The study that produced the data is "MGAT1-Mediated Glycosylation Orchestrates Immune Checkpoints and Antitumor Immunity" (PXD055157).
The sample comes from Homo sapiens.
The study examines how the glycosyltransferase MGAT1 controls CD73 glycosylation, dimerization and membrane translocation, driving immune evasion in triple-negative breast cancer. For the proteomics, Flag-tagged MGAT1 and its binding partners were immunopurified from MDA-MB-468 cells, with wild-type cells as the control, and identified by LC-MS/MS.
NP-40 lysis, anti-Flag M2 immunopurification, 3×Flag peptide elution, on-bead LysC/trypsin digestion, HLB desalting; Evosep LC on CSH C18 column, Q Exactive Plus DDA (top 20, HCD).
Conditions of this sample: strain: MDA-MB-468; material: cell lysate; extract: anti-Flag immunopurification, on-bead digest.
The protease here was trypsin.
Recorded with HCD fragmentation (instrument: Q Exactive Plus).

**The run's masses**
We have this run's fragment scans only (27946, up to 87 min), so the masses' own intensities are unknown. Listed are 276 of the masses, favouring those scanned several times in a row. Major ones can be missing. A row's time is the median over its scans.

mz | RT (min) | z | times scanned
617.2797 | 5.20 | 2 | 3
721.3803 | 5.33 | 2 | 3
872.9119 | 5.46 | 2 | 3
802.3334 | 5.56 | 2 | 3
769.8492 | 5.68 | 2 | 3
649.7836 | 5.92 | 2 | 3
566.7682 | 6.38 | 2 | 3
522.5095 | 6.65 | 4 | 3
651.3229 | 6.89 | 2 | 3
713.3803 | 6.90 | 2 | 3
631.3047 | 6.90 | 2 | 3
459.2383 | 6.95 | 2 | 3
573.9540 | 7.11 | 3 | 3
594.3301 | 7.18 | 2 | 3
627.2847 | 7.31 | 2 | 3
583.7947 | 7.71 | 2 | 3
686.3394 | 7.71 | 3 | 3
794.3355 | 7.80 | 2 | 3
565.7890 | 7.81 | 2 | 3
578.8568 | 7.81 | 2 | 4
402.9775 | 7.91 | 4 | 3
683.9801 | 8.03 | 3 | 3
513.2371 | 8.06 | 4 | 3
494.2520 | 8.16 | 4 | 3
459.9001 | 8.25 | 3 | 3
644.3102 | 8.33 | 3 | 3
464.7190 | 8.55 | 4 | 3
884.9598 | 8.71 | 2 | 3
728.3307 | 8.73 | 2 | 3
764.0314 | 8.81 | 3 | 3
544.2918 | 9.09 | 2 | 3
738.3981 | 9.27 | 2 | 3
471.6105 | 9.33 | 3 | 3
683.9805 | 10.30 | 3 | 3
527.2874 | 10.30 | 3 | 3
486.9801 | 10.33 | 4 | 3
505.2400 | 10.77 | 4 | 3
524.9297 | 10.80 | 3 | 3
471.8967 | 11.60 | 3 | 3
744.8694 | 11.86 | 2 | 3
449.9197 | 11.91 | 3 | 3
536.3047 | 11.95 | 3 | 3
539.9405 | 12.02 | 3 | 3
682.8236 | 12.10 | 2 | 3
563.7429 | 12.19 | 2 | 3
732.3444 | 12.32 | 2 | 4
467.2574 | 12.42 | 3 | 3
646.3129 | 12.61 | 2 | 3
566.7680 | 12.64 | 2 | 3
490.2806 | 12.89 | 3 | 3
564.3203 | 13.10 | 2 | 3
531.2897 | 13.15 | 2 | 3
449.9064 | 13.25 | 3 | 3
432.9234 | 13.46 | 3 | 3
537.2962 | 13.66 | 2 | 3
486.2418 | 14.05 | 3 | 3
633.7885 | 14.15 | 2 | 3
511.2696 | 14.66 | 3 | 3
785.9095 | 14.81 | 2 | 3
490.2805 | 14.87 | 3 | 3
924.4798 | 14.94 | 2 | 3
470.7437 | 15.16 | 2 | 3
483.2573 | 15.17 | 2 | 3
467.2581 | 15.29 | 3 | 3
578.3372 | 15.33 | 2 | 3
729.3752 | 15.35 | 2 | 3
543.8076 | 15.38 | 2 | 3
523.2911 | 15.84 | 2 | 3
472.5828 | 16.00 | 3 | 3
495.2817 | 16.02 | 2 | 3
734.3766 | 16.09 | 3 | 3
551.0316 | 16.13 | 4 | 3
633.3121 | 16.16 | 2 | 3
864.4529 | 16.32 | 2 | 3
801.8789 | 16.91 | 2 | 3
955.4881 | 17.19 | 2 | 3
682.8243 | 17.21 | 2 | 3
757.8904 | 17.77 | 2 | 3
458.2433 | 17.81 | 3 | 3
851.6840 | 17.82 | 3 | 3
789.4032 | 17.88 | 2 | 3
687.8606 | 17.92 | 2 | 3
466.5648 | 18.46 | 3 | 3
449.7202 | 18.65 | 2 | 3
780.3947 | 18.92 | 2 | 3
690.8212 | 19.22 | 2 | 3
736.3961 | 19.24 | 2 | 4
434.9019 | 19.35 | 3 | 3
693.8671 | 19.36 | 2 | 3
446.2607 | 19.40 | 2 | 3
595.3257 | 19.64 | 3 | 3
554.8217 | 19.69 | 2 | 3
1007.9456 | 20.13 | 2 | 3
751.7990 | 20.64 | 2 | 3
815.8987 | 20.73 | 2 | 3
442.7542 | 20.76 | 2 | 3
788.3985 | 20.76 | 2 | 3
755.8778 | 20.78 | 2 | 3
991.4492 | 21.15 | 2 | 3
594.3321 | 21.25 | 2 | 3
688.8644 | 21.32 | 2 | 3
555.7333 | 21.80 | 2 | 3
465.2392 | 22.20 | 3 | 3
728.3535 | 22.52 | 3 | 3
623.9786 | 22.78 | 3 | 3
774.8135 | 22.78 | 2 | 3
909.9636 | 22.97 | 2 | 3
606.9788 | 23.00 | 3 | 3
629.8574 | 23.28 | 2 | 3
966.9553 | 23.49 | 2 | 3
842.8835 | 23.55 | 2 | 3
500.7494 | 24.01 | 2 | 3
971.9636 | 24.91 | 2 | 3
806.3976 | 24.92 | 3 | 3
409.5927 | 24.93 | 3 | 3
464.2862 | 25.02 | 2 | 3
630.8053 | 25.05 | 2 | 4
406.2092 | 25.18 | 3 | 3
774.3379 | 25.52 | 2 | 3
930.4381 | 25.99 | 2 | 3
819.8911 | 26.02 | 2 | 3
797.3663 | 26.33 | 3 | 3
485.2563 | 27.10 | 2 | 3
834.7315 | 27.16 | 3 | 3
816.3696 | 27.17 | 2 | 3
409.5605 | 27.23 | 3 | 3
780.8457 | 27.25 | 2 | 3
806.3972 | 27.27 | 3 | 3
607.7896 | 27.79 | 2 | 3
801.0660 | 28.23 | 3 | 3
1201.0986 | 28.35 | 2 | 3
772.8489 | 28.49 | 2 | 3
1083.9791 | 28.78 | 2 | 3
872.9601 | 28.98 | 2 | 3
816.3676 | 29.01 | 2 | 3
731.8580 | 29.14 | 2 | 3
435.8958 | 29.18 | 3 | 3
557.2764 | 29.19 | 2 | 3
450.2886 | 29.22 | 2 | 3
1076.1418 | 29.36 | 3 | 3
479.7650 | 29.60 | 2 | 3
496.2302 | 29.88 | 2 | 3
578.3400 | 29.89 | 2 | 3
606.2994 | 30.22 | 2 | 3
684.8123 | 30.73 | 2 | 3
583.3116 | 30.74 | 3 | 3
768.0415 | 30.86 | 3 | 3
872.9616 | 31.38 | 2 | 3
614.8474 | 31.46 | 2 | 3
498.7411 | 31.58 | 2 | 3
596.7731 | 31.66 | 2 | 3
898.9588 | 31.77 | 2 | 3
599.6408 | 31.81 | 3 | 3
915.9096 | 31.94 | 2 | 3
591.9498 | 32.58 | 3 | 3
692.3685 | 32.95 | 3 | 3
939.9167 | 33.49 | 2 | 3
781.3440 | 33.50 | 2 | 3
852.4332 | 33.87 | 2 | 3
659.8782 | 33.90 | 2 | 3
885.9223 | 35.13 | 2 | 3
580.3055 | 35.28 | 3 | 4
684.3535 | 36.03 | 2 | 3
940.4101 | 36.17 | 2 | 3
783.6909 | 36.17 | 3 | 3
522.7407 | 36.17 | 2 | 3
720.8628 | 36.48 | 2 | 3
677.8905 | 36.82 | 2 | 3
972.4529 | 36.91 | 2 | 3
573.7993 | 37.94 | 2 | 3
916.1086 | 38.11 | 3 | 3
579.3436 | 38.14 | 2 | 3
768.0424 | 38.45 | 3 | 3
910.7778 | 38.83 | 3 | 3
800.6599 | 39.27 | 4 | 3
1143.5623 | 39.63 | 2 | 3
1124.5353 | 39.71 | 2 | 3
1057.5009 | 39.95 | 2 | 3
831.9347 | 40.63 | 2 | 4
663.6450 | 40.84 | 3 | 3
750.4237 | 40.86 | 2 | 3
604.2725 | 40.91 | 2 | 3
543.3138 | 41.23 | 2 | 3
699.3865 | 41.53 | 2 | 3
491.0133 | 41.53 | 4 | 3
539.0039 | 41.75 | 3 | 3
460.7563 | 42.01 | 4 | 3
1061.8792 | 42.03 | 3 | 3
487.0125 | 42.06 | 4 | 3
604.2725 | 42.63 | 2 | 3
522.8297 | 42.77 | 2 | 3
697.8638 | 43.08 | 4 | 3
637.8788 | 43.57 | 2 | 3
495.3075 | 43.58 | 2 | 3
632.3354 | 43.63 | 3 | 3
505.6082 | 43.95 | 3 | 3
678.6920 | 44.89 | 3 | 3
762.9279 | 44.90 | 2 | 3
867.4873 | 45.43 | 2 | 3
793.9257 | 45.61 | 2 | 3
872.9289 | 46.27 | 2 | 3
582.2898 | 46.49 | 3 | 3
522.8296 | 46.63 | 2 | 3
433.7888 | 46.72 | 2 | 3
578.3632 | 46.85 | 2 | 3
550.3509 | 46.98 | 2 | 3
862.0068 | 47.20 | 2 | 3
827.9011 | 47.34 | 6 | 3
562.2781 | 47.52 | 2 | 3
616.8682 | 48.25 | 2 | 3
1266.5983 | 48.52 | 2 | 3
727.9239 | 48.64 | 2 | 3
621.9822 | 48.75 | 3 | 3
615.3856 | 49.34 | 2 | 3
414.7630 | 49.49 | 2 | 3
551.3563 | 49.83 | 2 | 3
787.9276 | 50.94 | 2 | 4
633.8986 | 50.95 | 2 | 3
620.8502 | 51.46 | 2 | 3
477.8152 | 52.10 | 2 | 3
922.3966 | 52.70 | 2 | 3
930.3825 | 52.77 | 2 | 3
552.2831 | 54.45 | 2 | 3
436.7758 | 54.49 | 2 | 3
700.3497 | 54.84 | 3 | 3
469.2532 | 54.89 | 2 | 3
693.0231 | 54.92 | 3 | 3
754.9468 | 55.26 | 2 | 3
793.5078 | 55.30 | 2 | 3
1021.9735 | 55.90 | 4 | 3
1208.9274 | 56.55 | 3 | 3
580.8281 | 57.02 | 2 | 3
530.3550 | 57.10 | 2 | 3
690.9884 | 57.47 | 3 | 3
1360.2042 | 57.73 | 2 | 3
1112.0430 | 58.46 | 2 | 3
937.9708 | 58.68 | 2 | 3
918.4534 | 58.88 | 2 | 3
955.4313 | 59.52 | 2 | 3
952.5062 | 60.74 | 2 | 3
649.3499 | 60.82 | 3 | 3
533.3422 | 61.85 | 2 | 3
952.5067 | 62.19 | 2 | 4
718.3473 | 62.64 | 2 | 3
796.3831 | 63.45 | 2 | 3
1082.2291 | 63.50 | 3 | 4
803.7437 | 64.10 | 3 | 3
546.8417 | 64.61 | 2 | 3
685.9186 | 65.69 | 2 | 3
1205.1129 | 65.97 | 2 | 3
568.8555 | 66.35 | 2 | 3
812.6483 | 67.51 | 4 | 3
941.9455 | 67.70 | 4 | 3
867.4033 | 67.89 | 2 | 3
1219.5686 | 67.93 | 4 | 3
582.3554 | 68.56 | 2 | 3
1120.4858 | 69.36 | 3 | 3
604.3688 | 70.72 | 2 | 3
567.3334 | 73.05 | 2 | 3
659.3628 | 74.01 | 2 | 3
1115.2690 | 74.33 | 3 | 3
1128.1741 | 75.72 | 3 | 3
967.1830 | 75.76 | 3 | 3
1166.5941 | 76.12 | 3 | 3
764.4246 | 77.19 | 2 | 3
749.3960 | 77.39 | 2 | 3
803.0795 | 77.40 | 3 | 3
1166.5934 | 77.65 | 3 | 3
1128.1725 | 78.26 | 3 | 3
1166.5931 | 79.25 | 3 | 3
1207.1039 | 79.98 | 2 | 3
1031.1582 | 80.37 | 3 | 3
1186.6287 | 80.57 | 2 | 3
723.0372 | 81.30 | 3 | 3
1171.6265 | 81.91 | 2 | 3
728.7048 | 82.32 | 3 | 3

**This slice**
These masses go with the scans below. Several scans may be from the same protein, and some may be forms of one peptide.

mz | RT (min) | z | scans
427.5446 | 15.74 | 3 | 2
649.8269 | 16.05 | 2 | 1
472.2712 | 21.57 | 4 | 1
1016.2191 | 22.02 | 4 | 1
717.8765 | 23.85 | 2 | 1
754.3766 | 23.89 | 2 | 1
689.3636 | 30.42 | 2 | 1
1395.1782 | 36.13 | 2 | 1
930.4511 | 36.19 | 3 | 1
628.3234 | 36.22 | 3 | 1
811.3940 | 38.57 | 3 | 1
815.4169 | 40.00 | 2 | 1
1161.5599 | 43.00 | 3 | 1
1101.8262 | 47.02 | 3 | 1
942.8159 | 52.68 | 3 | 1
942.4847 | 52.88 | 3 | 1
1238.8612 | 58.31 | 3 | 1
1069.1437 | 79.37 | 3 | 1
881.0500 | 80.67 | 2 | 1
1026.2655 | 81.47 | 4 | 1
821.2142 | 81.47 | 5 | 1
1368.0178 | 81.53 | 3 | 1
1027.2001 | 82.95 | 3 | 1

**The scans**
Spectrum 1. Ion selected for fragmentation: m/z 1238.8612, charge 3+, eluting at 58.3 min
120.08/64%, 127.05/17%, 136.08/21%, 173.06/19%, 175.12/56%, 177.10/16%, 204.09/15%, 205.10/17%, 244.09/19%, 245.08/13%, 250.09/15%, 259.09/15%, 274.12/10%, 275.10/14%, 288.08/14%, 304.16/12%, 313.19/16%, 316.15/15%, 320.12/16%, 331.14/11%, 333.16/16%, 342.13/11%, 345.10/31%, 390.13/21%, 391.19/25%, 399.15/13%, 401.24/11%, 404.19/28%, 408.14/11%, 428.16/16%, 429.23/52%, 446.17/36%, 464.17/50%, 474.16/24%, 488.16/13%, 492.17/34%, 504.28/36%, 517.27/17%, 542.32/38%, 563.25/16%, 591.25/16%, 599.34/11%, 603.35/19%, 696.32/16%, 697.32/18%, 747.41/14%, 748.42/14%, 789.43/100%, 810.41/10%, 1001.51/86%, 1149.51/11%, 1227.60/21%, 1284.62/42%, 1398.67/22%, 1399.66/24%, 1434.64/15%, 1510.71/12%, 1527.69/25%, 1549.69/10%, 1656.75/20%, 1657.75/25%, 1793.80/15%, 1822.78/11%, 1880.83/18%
Match: N[Deamidated]GDGFVDQDEYIADM[Oxidation]FSHEENGPEPDWVLSER, 95%
Peak annotations: 175.12: y1, 304.16: y2, 391.19: y3, 504.28: y4, 603.35: y5, 789.43: y6, 1001.51: y8, 1227.60: y10, 1284.62: y11, 1398.67: y12, 1527.69: y13, 1656.75: y14, 1793.80: y15, 1880.83: y16, 173.06: b2, 288.08: b3, 345.10: b4, 492.17: b5, 591.25: b6, 474.16: b5-H2O, 464.17: a5, 563.25: a6, 177.10: int GF-CO, 205.10: int GF, 244.09: int DQ, 245.08: int DE, 259.09: int EE, 320.12: int DGF, 342.13: int EPD, 390.13: int DEY-H2O, 408.14: int DEY, 429.23: int VLSE, 488.16: int DQDE, 120.08: immonium F, 136.08: immonium Y, 1657.75: y14 13C

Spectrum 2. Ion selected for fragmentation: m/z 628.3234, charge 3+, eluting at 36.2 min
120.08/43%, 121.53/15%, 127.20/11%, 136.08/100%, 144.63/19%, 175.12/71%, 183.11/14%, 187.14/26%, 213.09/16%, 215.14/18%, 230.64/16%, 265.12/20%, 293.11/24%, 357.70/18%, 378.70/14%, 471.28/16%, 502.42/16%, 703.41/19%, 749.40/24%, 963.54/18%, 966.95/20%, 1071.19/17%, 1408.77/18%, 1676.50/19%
Match: no reliable match

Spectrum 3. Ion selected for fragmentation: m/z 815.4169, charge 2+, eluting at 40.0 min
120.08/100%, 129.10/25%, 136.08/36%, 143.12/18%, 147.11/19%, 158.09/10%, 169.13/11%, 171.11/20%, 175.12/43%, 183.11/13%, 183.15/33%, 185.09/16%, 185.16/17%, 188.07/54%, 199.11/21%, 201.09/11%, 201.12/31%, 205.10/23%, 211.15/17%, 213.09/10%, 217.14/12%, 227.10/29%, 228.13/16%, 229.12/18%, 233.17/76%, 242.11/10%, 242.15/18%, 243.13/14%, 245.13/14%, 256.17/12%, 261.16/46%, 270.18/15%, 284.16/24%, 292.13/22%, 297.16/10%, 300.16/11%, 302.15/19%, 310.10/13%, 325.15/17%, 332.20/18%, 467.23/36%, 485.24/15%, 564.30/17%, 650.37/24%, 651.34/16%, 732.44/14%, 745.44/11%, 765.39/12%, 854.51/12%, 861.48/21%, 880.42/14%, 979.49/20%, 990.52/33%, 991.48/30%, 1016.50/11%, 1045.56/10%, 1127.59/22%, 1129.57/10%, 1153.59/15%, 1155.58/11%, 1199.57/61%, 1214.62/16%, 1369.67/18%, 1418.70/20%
Match: FIAVGYVDDTQFVR, 99%
Peak annotations: 175.12: y1, 650.37: y5, 765.39: y6, 880.42: y7, 979.49: y8, 1199.57: y10, 1369.67: y12, 261.16: b2, 332.20: b3, 158.09: y1-NH3, 233.17: a2, 228.13: int AVG, 120.08: immonium F, 136.08: immonium Y

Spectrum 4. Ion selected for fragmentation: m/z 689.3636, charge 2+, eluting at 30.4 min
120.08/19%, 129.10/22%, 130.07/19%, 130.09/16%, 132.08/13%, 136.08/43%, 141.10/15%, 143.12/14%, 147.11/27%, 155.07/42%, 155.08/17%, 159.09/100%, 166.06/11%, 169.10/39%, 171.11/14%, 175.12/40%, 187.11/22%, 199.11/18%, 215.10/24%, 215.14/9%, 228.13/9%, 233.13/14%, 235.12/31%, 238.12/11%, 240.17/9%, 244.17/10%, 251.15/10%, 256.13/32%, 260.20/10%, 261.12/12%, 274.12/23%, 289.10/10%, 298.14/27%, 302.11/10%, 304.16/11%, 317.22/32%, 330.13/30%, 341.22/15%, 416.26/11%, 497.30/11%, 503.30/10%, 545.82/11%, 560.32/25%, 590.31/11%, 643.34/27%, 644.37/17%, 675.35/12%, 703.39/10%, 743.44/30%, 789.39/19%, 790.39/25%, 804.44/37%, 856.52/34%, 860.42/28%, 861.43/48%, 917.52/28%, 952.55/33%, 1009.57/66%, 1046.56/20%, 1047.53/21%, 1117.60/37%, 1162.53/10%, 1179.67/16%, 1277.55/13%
Match: YPAEITLTWQR, 99%
Peak annotations: 175.12: y1, 590.31: y4, 703.39: y5, 804.44: y6, 917.52: y7, 1046.56: y8, 1117.60: y9, 261.12: b2, 233.13: a2, 304.16: a3, 298.14: int PAE, 136.08: immonium Y, 159.09: immonium W

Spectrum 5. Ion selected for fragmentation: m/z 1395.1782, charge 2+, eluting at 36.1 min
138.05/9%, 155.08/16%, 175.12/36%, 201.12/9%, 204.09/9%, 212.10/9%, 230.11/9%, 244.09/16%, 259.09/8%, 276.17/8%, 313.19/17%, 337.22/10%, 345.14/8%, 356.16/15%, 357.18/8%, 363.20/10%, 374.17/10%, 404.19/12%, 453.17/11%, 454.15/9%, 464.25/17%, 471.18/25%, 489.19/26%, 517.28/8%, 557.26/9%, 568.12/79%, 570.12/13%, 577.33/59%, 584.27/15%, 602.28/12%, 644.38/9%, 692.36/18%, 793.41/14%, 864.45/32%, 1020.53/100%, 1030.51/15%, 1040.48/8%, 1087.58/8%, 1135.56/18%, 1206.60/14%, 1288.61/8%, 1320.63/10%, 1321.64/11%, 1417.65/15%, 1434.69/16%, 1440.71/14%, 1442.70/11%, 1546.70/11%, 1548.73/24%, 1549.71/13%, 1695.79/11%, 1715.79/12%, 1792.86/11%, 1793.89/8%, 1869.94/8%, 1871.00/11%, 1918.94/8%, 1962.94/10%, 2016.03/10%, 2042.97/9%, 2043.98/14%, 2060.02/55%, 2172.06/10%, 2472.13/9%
Match: SGTQDIQPGPLFNNNADGVATDITSTR, 99%
Peak annotations: 175.12: y1, 276.17: y2, 363.20: y3, 464.25: y4, 577.33: y5, 692.36: y6, 793.41: y7, 864.45: y8, 1020.53: y10, 1135.56: y11, 1206.60: y12, 1320.63: y13, 1434.69: y14, 1548.73: y15, 1695.79: y16, 1962.94: y19, 2060.02: y20, 1030.51: y20²⁺, 374.17: b4, 489.19: b5, 602.28: b6, 1417.65: y14-NH3, 2042.97: y20-NH3, 356.16: b4-H2O, 471.18: b5-H2O, 584.27: b6-H2O, 155.08: int PG, 212.10: int TQ-H2O, 230.11: int TQ, 244.09: int QD, 345.14: int TQD, 357.18: int QDI, 1321.64: y13 13C, 2043.98: y20-NH3 13C

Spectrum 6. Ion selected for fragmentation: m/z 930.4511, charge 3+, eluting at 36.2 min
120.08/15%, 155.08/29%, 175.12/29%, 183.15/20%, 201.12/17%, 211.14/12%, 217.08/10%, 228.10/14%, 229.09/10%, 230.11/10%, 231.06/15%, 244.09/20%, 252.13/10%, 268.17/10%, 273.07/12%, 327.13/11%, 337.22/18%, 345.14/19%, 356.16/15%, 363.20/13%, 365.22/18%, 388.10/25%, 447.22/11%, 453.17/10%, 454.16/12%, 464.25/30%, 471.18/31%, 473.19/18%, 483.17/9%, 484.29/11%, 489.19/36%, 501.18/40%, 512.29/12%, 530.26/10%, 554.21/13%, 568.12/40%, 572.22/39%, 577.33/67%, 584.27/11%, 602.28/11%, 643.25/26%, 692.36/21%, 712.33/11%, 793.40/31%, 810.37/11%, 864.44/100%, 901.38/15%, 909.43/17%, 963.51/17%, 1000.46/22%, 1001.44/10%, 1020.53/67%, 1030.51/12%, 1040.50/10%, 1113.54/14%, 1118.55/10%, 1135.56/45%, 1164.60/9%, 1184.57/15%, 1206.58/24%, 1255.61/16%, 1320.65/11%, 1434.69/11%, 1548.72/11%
The same neutral mass as scan 5, at another charge and at about the same time. The peaks in common include that scan's y8, y10, y11, y12, y13, y14, y15 and y20²⁺.
Match: SGTQDIQPGPLFNNNADGVATDITSTR, 99%
Peak annotations: 175.12: y1, 363.20: y3, 464.25: y4, 577.33: y5, 692.36: y6, 793.40: y7, 864.44: y8, 963.51: y9, 1020.53: y10, 1135.56: y11, 1206.58: y12, 1320.65: y13, 1434.69: y14, 1548.72: y15, 1030.51: y20²⁺, 489.19: b5, 602.28: b6, 447.22: y4-NH3, 1118.55: y11-NH3, 228.10: b3-H2O, 356.16: b4-H2O, 471.18: b5-H2O, 584.27: b6-H2O, 712.33: b7-H2O, 810.37: b8-NH3, 155.08: int PG, 183.15: int PL-CO, 211.14: int PL, 217.08: int TD, 229.09: int NN, 230.11: int TQ, 244.09: int QD, 252.13: int PGP, 268.17: int GPL, 327.13: int TQD-H2O, 345.14: int TQD, 365.22: int PGPL, 512.29: int PGPLF, 120.08: immonium F

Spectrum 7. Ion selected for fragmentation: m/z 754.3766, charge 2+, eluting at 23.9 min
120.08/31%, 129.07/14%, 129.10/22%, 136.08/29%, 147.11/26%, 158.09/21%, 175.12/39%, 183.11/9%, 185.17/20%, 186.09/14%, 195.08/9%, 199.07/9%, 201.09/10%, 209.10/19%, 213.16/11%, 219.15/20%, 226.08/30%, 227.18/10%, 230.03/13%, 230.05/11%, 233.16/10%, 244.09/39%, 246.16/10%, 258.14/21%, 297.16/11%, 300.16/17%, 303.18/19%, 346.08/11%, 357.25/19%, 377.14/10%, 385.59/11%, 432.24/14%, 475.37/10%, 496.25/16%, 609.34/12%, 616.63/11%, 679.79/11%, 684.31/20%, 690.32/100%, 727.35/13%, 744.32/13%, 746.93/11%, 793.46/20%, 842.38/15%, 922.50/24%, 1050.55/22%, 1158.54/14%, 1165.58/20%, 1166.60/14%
Match: ENVDQEALLSYAR, 99%
Peak annotations: 175.12: y1, 246.16: y2, 496.25: y4, 793.46: y7, 922.50: y8, 1050.55: y9, 1165.58: y10, 244.09: b2, 158.09: y1-NH3, 226.08: b2-H2O, 136.08: immonium Y

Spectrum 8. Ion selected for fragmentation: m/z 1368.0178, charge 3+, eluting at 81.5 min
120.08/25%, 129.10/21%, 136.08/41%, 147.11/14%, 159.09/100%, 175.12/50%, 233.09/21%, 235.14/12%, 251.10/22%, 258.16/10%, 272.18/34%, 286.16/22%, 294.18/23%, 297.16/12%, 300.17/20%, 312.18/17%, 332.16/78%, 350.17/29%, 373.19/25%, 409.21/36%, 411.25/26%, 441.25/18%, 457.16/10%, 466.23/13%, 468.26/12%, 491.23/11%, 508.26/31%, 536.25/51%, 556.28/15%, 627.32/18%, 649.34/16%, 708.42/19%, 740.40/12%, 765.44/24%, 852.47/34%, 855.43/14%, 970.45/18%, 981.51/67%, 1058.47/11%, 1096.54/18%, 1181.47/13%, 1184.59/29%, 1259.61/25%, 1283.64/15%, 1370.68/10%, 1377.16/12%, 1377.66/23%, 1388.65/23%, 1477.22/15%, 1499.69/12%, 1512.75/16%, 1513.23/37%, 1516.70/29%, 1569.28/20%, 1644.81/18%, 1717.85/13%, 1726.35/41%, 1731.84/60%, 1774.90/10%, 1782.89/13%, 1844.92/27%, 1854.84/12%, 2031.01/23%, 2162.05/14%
Match: YSVW[Oxidation]VGGSILASLSTFQQMWISKQEYDESGPSIVHR, 90%
Peak annotations: 175.12: y1, 312.18: y2, 411.25: y3, 708.42: y6, 765.44: y7, 852.47: y8, 981.51: y9, 1096.54: y10, 1259.61: y11, 1388.65: y12, 1516.70: y13, 1644.81: y14, 1731.84: y15, 1844.92: y16, 2031.01: y17, 2162.05: y18, 1377.16: y23²⁺, 1477.22: y25²⁺, 1512.75: y26²⁺, 1569.28: y27²⁺, 1726.35: y31²⁺, 251.10: b2, 350.17: b3, 1499.69: y13-NH3, 1717.85: y31-NH3²⁺, 233.09: b2-H2O, 332.16: b3-H2O, 272.18: int WI-CO, 300.17: int WI, 120.08: immonium F, 136.08: immonium Y, 159.09: immonium W, 1377.66: y23²⁺ 13C

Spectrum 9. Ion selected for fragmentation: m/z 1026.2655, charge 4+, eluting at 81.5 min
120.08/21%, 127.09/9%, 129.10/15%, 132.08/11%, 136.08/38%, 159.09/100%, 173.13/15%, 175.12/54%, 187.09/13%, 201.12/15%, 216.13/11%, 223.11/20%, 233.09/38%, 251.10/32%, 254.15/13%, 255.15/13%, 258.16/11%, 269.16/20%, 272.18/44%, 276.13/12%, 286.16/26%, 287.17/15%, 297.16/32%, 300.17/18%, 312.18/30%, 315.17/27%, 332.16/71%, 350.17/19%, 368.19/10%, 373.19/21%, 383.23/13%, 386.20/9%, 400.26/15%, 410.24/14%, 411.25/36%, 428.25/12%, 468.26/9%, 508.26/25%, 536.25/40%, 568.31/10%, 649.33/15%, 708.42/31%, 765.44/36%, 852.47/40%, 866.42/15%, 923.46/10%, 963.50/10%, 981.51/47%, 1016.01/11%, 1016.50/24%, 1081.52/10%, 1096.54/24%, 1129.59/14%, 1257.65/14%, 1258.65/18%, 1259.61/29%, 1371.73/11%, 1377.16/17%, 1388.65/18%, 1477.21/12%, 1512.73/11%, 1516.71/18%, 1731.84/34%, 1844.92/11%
The same neutral mass as scan 8, in a different charge state and at about the same time. Recurring here: scan 8's y11, y12, y13, y15, y16, y23²⁺, y25²⁺ and y26²⁺.
Match: YSVW[Oxidation]VGGSILASLSTFQQMWISKQEYDESGPSIVHR, 65% or YSVWVGGSILASLSTFQQM[Oxidation]WISKQEYDESGPSIVHR, 25%
Peak annotations under the best match: 175.12: y1, 312.18: y2, 411.25: y3, 708.42: y6, 765.44: y7, 383.23: y7²⁺, 852.47: y8, 981.51: y9, 1096.54: y10, 1259.61: y11, 1388.65: y12, 1516.71: y13, 1731.84: y15, 866.42: y15²⁺, 1844.92: y16, 1016.01: y17²⁺, 1081.52: y18²⁺, 1377.16: y23²⁺, 1477.21: y25²⁺, 1512.73: y26²⁺, 251.10: b2, 350.17: b3, 963.50: y9-H2O, 233.09: b2-H2O, 332.16: b3-H2O, 223.11: a2, 173.13: int SI-CO, 201.12: int SI, 216.13: int SK, 272.18: int WI-CO, 276.13: int FQ, 300.17: int WI, 315.17: int GGSI, 368.19: int KQE-H2O, 386.20: int KQE, 120.08: immonium F, 136.08: immonium Y, 159.09: immonium W, 1016.50: y17²⁺ 13C

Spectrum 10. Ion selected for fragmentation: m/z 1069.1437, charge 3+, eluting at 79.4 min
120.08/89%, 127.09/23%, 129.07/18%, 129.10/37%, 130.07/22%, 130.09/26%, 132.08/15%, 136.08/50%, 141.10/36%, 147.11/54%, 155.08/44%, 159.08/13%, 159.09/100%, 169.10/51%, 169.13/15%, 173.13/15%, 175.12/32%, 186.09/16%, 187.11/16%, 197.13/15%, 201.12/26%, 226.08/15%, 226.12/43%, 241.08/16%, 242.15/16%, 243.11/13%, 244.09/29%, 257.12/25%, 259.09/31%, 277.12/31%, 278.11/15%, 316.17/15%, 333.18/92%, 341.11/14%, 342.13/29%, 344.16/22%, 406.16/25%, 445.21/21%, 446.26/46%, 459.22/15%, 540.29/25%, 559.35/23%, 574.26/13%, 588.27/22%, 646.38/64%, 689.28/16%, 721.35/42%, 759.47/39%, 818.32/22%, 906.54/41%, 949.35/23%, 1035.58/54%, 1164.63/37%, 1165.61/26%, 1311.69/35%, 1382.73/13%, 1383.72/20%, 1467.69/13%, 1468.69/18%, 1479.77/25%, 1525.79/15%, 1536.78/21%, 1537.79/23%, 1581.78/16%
Match: AGQSSEEEMYNNEEAGPAFEEFLSLIGEK, 99%
Peak annotations: 147.11: y1, 333.18: y3, 446.26: y4, 559.35: y5, 646.38: y6, 759.47: y7, 906.54: y8, 1035.58: y9, 1164.63: y10, 1311.69: y11, 1382.73: y12, 1479.77: y13, 1536.78: y14, 129.07: b2, 257.12: b3, 344.16: b4, 689.28: b7, 818.32: b8, 949.35: b9, 129.10: y1-H2O, 130.09: y1-NH3, 127.09: int GP-CO, 141.10: int PA-CO, 155.08: int GP, 169.10: int PA, 173.13: int LS-CO, 186.09: int GQ, 201.12: int LS, 226.08: int NE-H2O, 226.12: int AGP, 241.08: int EE-H2O, 244.09: int NE, 259.09: int EE, 277.12: int FE, 278.11: int YN, 316.17: int PAF, 406.16: int FEE, 445.21: int PAFE, 120.08: immonium F, 136.08: immonium Y, 1383.72: y12 13C, 1537.79: y14 13C

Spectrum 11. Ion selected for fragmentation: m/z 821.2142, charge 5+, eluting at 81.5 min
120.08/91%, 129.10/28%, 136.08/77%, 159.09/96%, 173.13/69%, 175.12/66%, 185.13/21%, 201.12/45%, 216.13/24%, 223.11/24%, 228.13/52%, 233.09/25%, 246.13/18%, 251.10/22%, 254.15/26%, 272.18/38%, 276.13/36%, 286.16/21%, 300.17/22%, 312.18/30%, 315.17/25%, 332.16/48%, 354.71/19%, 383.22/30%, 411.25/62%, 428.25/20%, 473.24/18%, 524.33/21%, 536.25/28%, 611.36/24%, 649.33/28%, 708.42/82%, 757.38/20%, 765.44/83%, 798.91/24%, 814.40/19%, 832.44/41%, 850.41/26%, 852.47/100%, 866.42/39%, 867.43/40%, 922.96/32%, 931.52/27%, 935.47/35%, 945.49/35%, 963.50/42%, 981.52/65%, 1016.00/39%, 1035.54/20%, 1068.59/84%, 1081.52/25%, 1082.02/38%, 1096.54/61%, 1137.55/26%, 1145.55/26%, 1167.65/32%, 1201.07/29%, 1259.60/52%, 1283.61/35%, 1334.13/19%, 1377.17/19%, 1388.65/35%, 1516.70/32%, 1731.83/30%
The same neutral mass as scan 8, in a different charge state and at about the same time. A modification may sit on another residue here, which would move the fragments between the two sites. The peaks in common include that scan's y7, y8, y9, y10, y11, y12, y13 and y15.
Match: YSVWVGGSILASLSTFQQM[Oxidation]WISKQEYDESGPSIVHR, 65% or YSVW[Oxidation]VGGSILASLSTFQQMWISKQEYDESGPSIVHR, 25%
Peak annotations under the best match: 175.12: y1, 312.18: y2, 411.25: y3, 524.33: y4, 611.36: y5, 708.42: y6, 354.71: y6²⁺, 765.44: y7, 383.22: y7²⁺, 852.47: y8, 981.52: y9, 1096.54: y10, 1259.60: y11, 1388.65: y12, 1516.70: y13, 1731.83: y15, 866.42: y15²⁺, 922.96: y16²⁺, 1016.00: y17²⁺, 251.10: b2, 536.25: b4, 963.50: y9-H2O, 814.40: y14-NH3²⁺, 233.09: b2-H2O, 332.16: b3-H2O, 223.11: a2, 173.13: int SI-CO, 185.13: int LA, 201.12: int SI, 216.13: int SK, 272.18: int WI-CO, 276.13: int FQ, 286.16: int VW, 300.17: int WI, 315.17: int GGSI, 473.24: int SKQE, 120.08: immonium F, 136.08: immonium Y, 159.09: immonium W

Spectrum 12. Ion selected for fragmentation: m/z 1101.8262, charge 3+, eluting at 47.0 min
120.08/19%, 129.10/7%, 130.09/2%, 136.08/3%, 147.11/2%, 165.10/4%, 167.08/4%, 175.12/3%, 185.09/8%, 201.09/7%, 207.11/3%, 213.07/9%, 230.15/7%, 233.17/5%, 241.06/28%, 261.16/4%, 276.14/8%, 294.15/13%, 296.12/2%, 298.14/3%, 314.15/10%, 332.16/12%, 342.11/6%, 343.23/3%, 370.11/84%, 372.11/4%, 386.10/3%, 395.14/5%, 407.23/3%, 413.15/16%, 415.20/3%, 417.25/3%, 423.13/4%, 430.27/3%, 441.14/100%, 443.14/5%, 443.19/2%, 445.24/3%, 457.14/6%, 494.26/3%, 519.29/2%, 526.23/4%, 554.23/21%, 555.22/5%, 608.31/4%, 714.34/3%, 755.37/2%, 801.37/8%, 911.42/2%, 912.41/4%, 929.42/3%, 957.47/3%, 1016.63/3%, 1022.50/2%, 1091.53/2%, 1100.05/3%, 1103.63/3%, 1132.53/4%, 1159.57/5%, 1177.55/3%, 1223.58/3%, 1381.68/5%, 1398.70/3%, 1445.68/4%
Match: C[Pyro-carbamidomethyl]PEALFQPC[Carbamidomethyl]FLGMESC[Carbamidomethyl]GIHETTFNSIM[Oxidation]K, 40%
Peak annotations: 147.11: y1, 294.15: y2, 407.23: y3, 494.26: y4, 608.31: y5, 755.37: y6, 957.47: y8, 1223.58: y10, 241.06: b2, 370.11: b3, 441.14: b4, 554.23: b5, 129.10: y1-H2O, 130.09: y1-NH3, 230.15: y2-CH4SO, 276.14: y2-H2O, 343.23: y3-CH4SO, 430.27: y4-CH4SO, 1159.57: y10-CH4SO, 423.13: b4-H2O, 213.07: a2, 342.11: a3, 413.15: a4, 526.23: a5, 201.09: int EA, 233.17: int LF-CO, 261.16: int LF, 298.14: int PEA, 120.08: immonium F

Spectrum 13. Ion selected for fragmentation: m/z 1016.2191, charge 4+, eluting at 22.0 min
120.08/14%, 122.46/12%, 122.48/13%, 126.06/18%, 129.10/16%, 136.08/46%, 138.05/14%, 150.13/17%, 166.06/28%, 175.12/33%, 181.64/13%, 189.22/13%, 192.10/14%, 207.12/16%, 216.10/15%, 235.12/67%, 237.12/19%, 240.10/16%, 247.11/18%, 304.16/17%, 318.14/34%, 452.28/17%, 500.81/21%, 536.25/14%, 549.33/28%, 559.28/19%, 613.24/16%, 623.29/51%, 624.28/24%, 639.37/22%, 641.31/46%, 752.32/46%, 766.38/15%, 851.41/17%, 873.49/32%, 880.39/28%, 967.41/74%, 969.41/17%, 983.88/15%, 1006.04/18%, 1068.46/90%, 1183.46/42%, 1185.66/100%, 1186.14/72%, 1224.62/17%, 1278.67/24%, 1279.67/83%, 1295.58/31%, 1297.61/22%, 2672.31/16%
Match: YTAAPHPLLSLDPHFSHDGTSSGDSSSGGLTSQESTMER isolated at M+2, 90%
Peak annotations: 175.12: y1, 304.16: y2, 536.25: y4, 623.29: y5, 752.32: y6, 880.39: y7, 967.41: y8, 1068.46: y9, 1295.58: y12, 641.31: b6, 1279.67: b12, 247.11: b2-H2O, 318.14: b3-H2O, 237.12: a2, 207.12: int PH-CO, 216.10: int SQ, 235.12: int PH, 639.37: int PLLSLD, 120.08: immonium F, 136.08: immonium Y

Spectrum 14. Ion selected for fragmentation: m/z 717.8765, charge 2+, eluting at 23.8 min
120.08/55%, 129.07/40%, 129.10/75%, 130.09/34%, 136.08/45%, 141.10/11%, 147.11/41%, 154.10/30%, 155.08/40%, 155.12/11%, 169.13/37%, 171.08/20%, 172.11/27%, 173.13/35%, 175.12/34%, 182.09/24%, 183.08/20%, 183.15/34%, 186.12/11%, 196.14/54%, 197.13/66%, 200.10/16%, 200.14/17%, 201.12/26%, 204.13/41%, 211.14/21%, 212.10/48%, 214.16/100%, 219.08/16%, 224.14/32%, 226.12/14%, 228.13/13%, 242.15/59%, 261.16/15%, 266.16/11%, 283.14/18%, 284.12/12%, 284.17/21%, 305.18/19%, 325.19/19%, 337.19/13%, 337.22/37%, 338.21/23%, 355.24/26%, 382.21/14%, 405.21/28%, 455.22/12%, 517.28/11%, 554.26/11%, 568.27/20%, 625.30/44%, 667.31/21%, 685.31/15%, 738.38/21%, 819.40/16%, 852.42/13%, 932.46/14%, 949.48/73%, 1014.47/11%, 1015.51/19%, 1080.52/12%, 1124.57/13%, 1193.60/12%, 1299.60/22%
Match: QILMPNIGYGSNK, 99%
Peak annotations: 147.11: y1, 261.16: y2, 405.21: y4, 568.27: y5, 625.30: y6, 738.38: y7, 852.42: y8, 949.48: y9, 1080.52: y10, 1193.60: y11, 242.15: b2, 355.24: b3, 129.10: y1-H2O, 130.09: y1-NH3, 224.14: b2-H2O, 337.22: b3-H2O, 338.21: b3-NH3, 214.16: a2, 325.19: int PNI, 382.21: int PNIG, 136.08: immonium Y

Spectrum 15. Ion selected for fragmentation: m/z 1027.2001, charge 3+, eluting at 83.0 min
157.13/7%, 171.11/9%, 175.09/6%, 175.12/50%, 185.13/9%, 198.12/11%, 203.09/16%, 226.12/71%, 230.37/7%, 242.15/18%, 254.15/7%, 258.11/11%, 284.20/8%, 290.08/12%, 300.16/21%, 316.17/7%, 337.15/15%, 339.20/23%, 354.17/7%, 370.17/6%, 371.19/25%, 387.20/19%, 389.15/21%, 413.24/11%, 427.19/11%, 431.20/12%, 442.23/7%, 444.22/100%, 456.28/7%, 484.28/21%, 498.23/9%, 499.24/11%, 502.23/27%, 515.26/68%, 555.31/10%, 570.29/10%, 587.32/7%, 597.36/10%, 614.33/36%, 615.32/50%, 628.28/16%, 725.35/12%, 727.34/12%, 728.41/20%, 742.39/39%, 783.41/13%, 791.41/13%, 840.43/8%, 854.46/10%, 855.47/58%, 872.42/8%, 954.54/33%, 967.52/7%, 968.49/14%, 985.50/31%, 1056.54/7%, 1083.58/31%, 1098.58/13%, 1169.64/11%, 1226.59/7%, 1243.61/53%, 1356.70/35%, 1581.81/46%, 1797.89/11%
Match: MALDALLQEIALSEPQLC[Carbamidomethyl]EVLQVAGPDR, 99%
Peak annotations: 175.12: y1, 387.20: y3, 444.22: y4, 515.26: y5, 614.33: y6, 742.39: y7, 855.47: y8, 954.54: y9, 1083.58: y10, 1243.61: y11, 1356.70: y12, 1581.81: y14, 791.41: y14²⁺, 1797.89: y16, 203.09: b2, 316.17: b3, 431.20: b4, 502.23: b5, 615.32: b6, 728.41: b7, 985.50: b9, 1098.58: b10, 1169.64: b11, 370.17: y3-NH3, 427.19: y4-NH3, 498.23: y5-NH3, 725.35: y7-NH3, 1226.59: y11-NH3, 968.49: b9-NH3, 175.09: a2, 587.32: a6, 157.13: int AL-CO, 171.11: int VA, 185.13: int AL, 198.12: int PQ-CO, 226.12: int PQ, 242.15: int LQ, 258.11: int QE, 290.08: int C[Carbamidomethyl]E, 300.16: int ALD, 339.20: int PQL, 371.19: int LQE, 389.15: int C[Carbamidomethyl]EV, 413.24: int LDAL, 442.23: int QEIA, 484.28: int LLQE, 628.28: int PQLC[Carbamidomethyl]E, 727.34: int PQLC[Carbamidomethyl]EV

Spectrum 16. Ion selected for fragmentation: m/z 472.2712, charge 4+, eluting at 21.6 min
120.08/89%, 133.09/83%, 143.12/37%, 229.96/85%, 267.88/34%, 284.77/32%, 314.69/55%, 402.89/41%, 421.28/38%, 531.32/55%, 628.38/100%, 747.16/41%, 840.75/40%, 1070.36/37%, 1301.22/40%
Match: AM[Oxidation]ALLTALLQGASPVERK isolated at M+1, 30%
Peak annotations: 531.32: y4, 628.38: y5, 314.69: y5²⁺

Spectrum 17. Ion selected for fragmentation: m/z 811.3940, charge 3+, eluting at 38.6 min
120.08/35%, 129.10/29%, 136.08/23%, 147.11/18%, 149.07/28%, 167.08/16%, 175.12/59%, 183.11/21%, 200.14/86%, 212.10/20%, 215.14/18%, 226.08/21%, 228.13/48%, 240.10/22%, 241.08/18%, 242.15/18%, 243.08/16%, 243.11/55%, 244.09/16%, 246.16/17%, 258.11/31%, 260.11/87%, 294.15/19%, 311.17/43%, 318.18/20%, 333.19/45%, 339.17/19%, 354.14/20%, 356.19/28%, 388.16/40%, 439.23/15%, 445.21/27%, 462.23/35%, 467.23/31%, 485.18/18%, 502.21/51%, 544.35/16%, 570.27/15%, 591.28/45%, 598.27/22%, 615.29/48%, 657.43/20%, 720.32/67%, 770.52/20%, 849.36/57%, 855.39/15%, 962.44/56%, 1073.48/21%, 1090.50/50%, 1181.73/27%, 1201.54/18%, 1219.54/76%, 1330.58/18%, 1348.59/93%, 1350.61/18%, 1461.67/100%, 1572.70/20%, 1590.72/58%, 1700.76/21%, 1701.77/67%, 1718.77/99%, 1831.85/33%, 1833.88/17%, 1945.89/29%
Match: QQVQHNHSNRLSC[Carbamidomethyl]RPSQEAR, 90%
Peak annotations: 175.12: y1, 246.16: y2, 1090.50: y9, 356.19: b3, 1073.48: b9, 615.29: b10²⁺, 240.10: b2-NH3, 339.17: b3-NH3, 467.23: b4-NH3, 855.39: b7-NH3, 1572.70: b13-NH3

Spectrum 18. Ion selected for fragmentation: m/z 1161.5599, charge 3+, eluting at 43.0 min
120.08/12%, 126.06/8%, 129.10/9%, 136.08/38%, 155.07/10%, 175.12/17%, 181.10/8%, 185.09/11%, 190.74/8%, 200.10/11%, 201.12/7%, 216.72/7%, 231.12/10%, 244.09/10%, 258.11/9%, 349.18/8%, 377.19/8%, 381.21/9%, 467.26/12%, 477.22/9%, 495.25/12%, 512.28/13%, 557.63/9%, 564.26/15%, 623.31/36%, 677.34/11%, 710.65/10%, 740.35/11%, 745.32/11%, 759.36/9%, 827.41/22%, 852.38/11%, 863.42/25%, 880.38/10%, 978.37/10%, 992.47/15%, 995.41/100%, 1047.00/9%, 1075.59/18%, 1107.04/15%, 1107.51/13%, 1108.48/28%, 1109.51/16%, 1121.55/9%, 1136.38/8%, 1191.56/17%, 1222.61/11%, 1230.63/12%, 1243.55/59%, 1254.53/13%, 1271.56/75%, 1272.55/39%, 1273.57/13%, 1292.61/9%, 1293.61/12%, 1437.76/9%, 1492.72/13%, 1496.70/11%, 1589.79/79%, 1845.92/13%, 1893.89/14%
Match: RSESYQEDIYPPTAGAQPSLTAQEWLSGMNR, 90%
Peak annotations: 175.12: y1, 477.22: y4, 564.26: y5, 677.34: y6, 863.42: y7, 992.47: y8, 1191.56: y10, 1292.61: y11, 1492.72: y13, 1589.79: y14, 1845.92: y17, 880.38: b7, 995.41: b8, 1108.48: b9, 1271.56: b10, 1893.89: b17, 1293.61: y24-NH3²⁺, 978.37: b8-NH3, 1254.53: b10-NH3, 185.09: int PS, 200.10: int AQ, 201.12: int SL, 258.11: int QE, 495.25: int PPTAGA, 136.08: immonium Y

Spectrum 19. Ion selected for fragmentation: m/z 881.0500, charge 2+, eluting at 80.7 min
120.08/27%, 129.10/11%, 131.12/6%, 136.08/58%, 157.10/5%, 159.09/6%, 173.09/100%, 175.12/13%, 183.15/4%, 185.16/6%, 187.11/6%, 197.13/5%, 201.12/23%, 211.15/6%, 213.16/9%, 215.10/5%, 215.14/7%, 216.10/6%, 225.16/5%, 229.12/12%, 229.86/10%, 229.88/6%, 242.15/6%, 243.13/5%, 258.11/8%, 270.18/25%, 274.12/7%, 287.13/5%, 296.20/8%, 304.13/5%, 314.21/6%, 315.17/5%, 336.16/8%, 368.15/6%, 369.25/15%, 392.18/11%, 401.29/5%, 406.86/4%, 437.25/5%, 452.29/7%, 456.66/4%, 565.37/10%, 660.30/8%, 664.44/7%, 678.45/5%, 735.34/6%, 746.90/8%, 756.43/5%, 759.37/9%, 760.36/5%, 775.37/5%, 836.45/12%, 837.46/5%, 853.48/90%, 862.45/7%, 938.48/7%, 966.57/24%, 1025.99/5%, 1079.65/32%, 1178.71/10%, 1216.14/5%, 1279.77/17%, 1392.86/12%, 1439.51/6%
Match: GVLVLTVLLPPEELLR, 99%
Peak annotations: 175.12: y1, 401.29: y3, 756.43: y6, 853.48: y7, 966.57: y8, 1079.65: y9, 1178.71: y10, 1279.77: y11, 1392.86: y12, 157.10: b2, 270.18: b3, 369.25: b4, 836.45: y7-NH3, 565.37: b6-H2O, 664.44: b7-H2O, 129.10: a2, 296.20: int VLT-H2O, 314.21: int VLT

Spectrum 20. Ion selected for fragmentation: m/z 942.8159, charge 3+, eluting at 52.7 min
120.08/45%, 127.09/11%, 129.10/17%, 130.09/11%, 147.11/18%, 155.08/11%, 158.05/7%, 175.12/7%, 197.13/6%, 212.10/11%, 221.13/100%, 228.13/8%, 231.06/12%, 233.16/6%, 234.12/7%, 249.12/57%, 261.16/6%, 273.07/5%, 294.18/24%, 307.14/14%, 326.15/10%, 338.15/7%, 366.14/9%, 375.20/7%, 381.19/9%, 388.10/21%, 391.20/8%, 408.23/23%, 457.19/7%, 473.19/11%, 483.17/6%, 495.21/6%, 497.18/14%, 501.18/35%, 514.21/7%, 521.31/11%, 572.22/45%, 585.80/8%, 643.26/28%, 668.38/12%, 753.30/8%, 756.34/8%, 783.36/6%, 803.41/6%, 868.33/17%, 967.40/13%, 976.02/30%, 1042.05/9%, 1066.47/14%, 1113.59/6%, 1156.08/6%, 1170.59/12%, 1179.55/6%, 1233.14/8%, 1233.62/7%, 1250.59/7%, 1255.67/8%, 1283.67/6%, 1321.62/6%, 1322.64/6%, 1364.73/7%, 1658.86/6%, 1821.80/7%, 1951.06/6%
Match: TFIGPGGN[Deamidated]MPGYLRPETAQGIFLNFK, 80%
Peak annotations: 147.11: y1, 294.18: y2, 408.23: y3, 521.31: y4, 261.16: y4²⁺, 668.38: y5, 1364.73: y12, 1951.06: y17, 976.02: y17²⁺, 1156.08: y21²⁺, 1233.14: y23²⁺, 249.12: b2, 129.10: y1-H2O, 130.09: y1-NH3, 391.20: y3-NH3, 221.13: a2, 127.09: int GP-CO, 155.08: int GP, 212.10: int GPG, 228.13: int LN, 375.20: int FLN, 120.08: immonium F

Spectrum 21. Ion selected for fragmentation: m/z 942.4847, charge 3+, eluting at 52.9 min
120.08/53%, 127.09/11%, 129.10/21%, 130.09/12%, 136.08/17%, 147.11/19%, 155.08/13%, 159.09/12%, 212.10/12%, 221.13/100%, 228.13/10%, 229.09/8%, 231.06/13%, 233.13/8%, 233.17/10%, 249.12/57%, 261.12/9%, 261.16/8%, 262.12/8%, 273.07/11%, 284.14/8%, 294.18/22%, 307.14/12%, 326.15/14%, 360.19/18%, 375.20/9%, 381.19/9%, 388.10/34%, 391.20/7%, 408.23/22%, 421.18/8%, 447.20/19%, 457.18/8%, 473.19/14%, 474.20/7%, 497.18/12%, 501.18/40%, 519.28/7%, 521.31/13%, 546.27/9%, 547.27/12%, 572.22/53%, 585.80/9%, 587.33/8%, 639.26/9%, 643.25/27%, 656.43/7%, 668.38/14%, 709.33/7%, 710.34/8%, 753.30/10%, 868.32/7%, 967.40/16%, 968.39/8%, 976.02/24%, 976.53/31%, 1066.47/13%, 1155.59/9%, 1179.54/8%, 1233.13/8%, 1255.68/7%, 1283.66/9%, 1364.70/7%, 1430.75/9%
Match: TFIGPGGNMPGYLRPETAQGIFLNFK, 90%
Peak annotations: 147.11: y1, 294.18: y2, 408.23: y3, 521.31: y4, 261.16: y4²⁺, 668.38: y5, 519.28: y9²⁺, 1364.70: y12, 976.02: y17²⁺, 1155.59: y21²⁺, 249.12: b2, 129.10: y1-H2O, 130.09: y1-NH3, 391.20: y3-NH3, 221.13: a2, 212.10: int GPG, 229.09: int GGN, 326.15: int PGGN, 375.20: int FLN, 457.18: int PGGNM, 587.33: int PGYLR, 120.08: immonium F, 136.08: immonium Y

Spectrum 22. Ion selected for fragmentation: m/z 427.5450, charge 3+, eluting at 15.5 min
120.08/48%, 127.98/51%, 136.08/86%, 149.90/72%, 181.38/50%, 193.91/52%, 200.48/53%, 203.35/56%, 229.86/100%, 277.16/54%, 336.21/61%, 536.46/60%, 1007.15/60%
Match: no peptide assigned

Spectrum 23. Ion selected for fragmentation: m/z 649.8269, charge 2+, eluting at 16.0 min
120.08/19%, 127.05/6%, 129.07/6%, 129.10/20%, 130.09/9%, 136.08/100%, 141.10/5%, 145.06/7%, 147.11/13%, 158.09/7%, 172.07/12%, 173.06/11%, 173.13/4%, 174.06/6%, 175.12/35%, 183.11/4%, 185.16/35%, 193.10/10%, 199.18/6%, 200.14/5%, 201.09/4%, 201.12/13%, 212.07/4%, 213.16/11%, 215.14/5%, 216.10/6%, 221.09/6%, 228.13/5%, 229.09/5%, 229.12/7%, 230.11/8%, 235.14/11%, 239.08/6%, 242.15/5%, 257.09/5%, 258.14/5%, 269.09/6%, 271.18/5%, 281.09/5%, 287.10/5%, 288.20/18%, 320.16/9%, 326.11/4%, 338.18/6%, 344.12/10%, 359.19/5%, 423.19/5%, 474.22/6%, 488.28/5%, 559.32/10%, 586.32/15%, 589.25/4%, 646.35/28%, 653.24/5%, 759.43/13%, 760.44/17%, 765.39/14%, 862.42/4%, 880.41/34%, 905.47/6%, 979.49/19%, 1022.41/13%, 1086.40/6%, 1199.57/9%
Relative to scan 3, the neutral mass is about 331.18 Da lighter. Recurring here: scan 3's y1, y6, y7, y8 and y10.
Match: VGYVDDTQFVR, 99%
Peak annotations: 175.12: y1, 765.39: y6, 880.41: y7, 979.49: y8, 1199.57: y10, 320.16: b3, 158.09: y1-NH3, 129.10: a2, 120.08: immonium F, 136.08: immonium Y

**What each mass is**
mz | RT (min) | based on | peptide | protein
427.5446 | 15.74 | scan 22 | no label | -
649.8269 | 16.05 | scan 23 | VGYVDDTQFVR | HLA-A (or a close relative)
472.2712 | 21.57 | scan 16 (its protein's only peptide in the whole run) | AM[Oxidation]ALLTALLQGASPVERK isolated at M+1 (only a guess) | ELMO3, if the peptide is right (rests on one peptide)
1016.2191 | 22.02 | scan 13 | YTAAPHPLLSLDPHFSHDGTSSGDSSSGGLTSQESTMER isolated at M+2 | SIPA1L3
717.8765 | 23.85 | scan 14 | QILMPNIGYGSNK | RPL32
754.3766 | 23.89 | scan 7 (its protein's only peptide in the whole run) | ENVDQEALLSYAR | MICAL3 (rests on one peptide)
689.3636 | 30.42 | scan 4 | YPAEITLTWQR | HLA-A (or a close relative)
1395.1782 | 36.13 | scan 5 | SGTQDIQPGPLFNNNADGVATDITSTR | ZC3HAV1
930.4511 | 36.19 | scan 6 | SGTQDIQPGPLFNNNADGVATDITSTR | ZC3HAV1
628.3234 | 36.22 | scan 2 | no label | -
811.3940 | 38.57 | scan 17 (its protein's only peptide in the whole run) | QQVQHNHSNRLSC[Carbamidomethyl]RPSQEAR | VN1R1 (rests on one peptide)
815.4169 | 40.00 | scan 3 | FIAVGYVDDTQFVR | HLA-A
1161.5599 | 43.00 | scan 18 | RSESYQEDIYPPTAGAQPSLTAQEWLSGMNR | CORO2A
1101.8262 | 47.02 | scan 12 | C[Pyro-carbamidomethyl]PEALFQPC[Carbamidomethyl]FLGMESC[Carbamidomethyl]GIHETTFNSIM[Oxidation]K (only a guess) | POTEE (or a close relative), if the peptide is right
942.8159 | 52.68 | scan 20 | TFIGPGGN[Deamidated]MPGYLRPETAQGIFLNFK (uncertain) | GARS1, if the peptide is right
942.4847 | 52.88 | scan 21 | TFIGPGGNMPGYLRPETAQGIFLNFK | GARS1
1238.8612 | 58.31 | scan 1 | N[Deamidated]GDGFVDQDEYIADM[Oxidation]FSHEENGPEPDWVLSER | RCN1
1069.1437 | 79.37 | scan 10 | AGQSSEEEMYNNEEAGPAFEEFLSLIGEK | SIPA1L3
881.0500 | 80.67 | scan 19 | GVLVLTVLLPPEELLR | NOTCH3
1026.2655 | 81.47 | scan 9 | YSVW[Oxidation]VGGSILASLSTFQQMWISKQEYDESGPSIVHR (site uncertain) | POTEE (or a close relative)
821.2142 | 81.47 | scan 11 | YSVWVGGSILASLSTFQQM[Oxidation]WISKQEYDESGPSIVHR (site uncertain) | POTEE (or a close relative)
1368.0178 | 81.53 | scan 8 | YSVW[Oxidation]VGGSILASLSTFQQMWISKQEYDESGPSIVHR | POTEE (or a close relative)
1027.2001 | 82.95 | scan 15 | MALDALLQEIALSEPQLC[Carbamidomethyl]EVLQVAGPDR | ZC3HAV1

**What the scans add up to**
- Scans 3, 4 and 23: 3 peptides of HLA class I histocompatibility antigen, A alpha chain (HLA-A, P04439). These scans cover residues 46-59 and 233-243 of its 365 residues. 2 of the peptides could also come from a close relative.
- Scans 5, 6 and 15: 2 peptides of Zinc finger CCCH-type antiviral protein 1 (ZC3HAV1, Q7Z2W4). These scans cover residues 21-48 and 417-443 of its 902 residues.
- Scans 10 and 13: 2 peptides of Signal-induced proliferation-associated 1-like protein 3 (SIPA1L3, O60292). These scans cover residues 632-660 and 1179-1217 of its 1781 residues.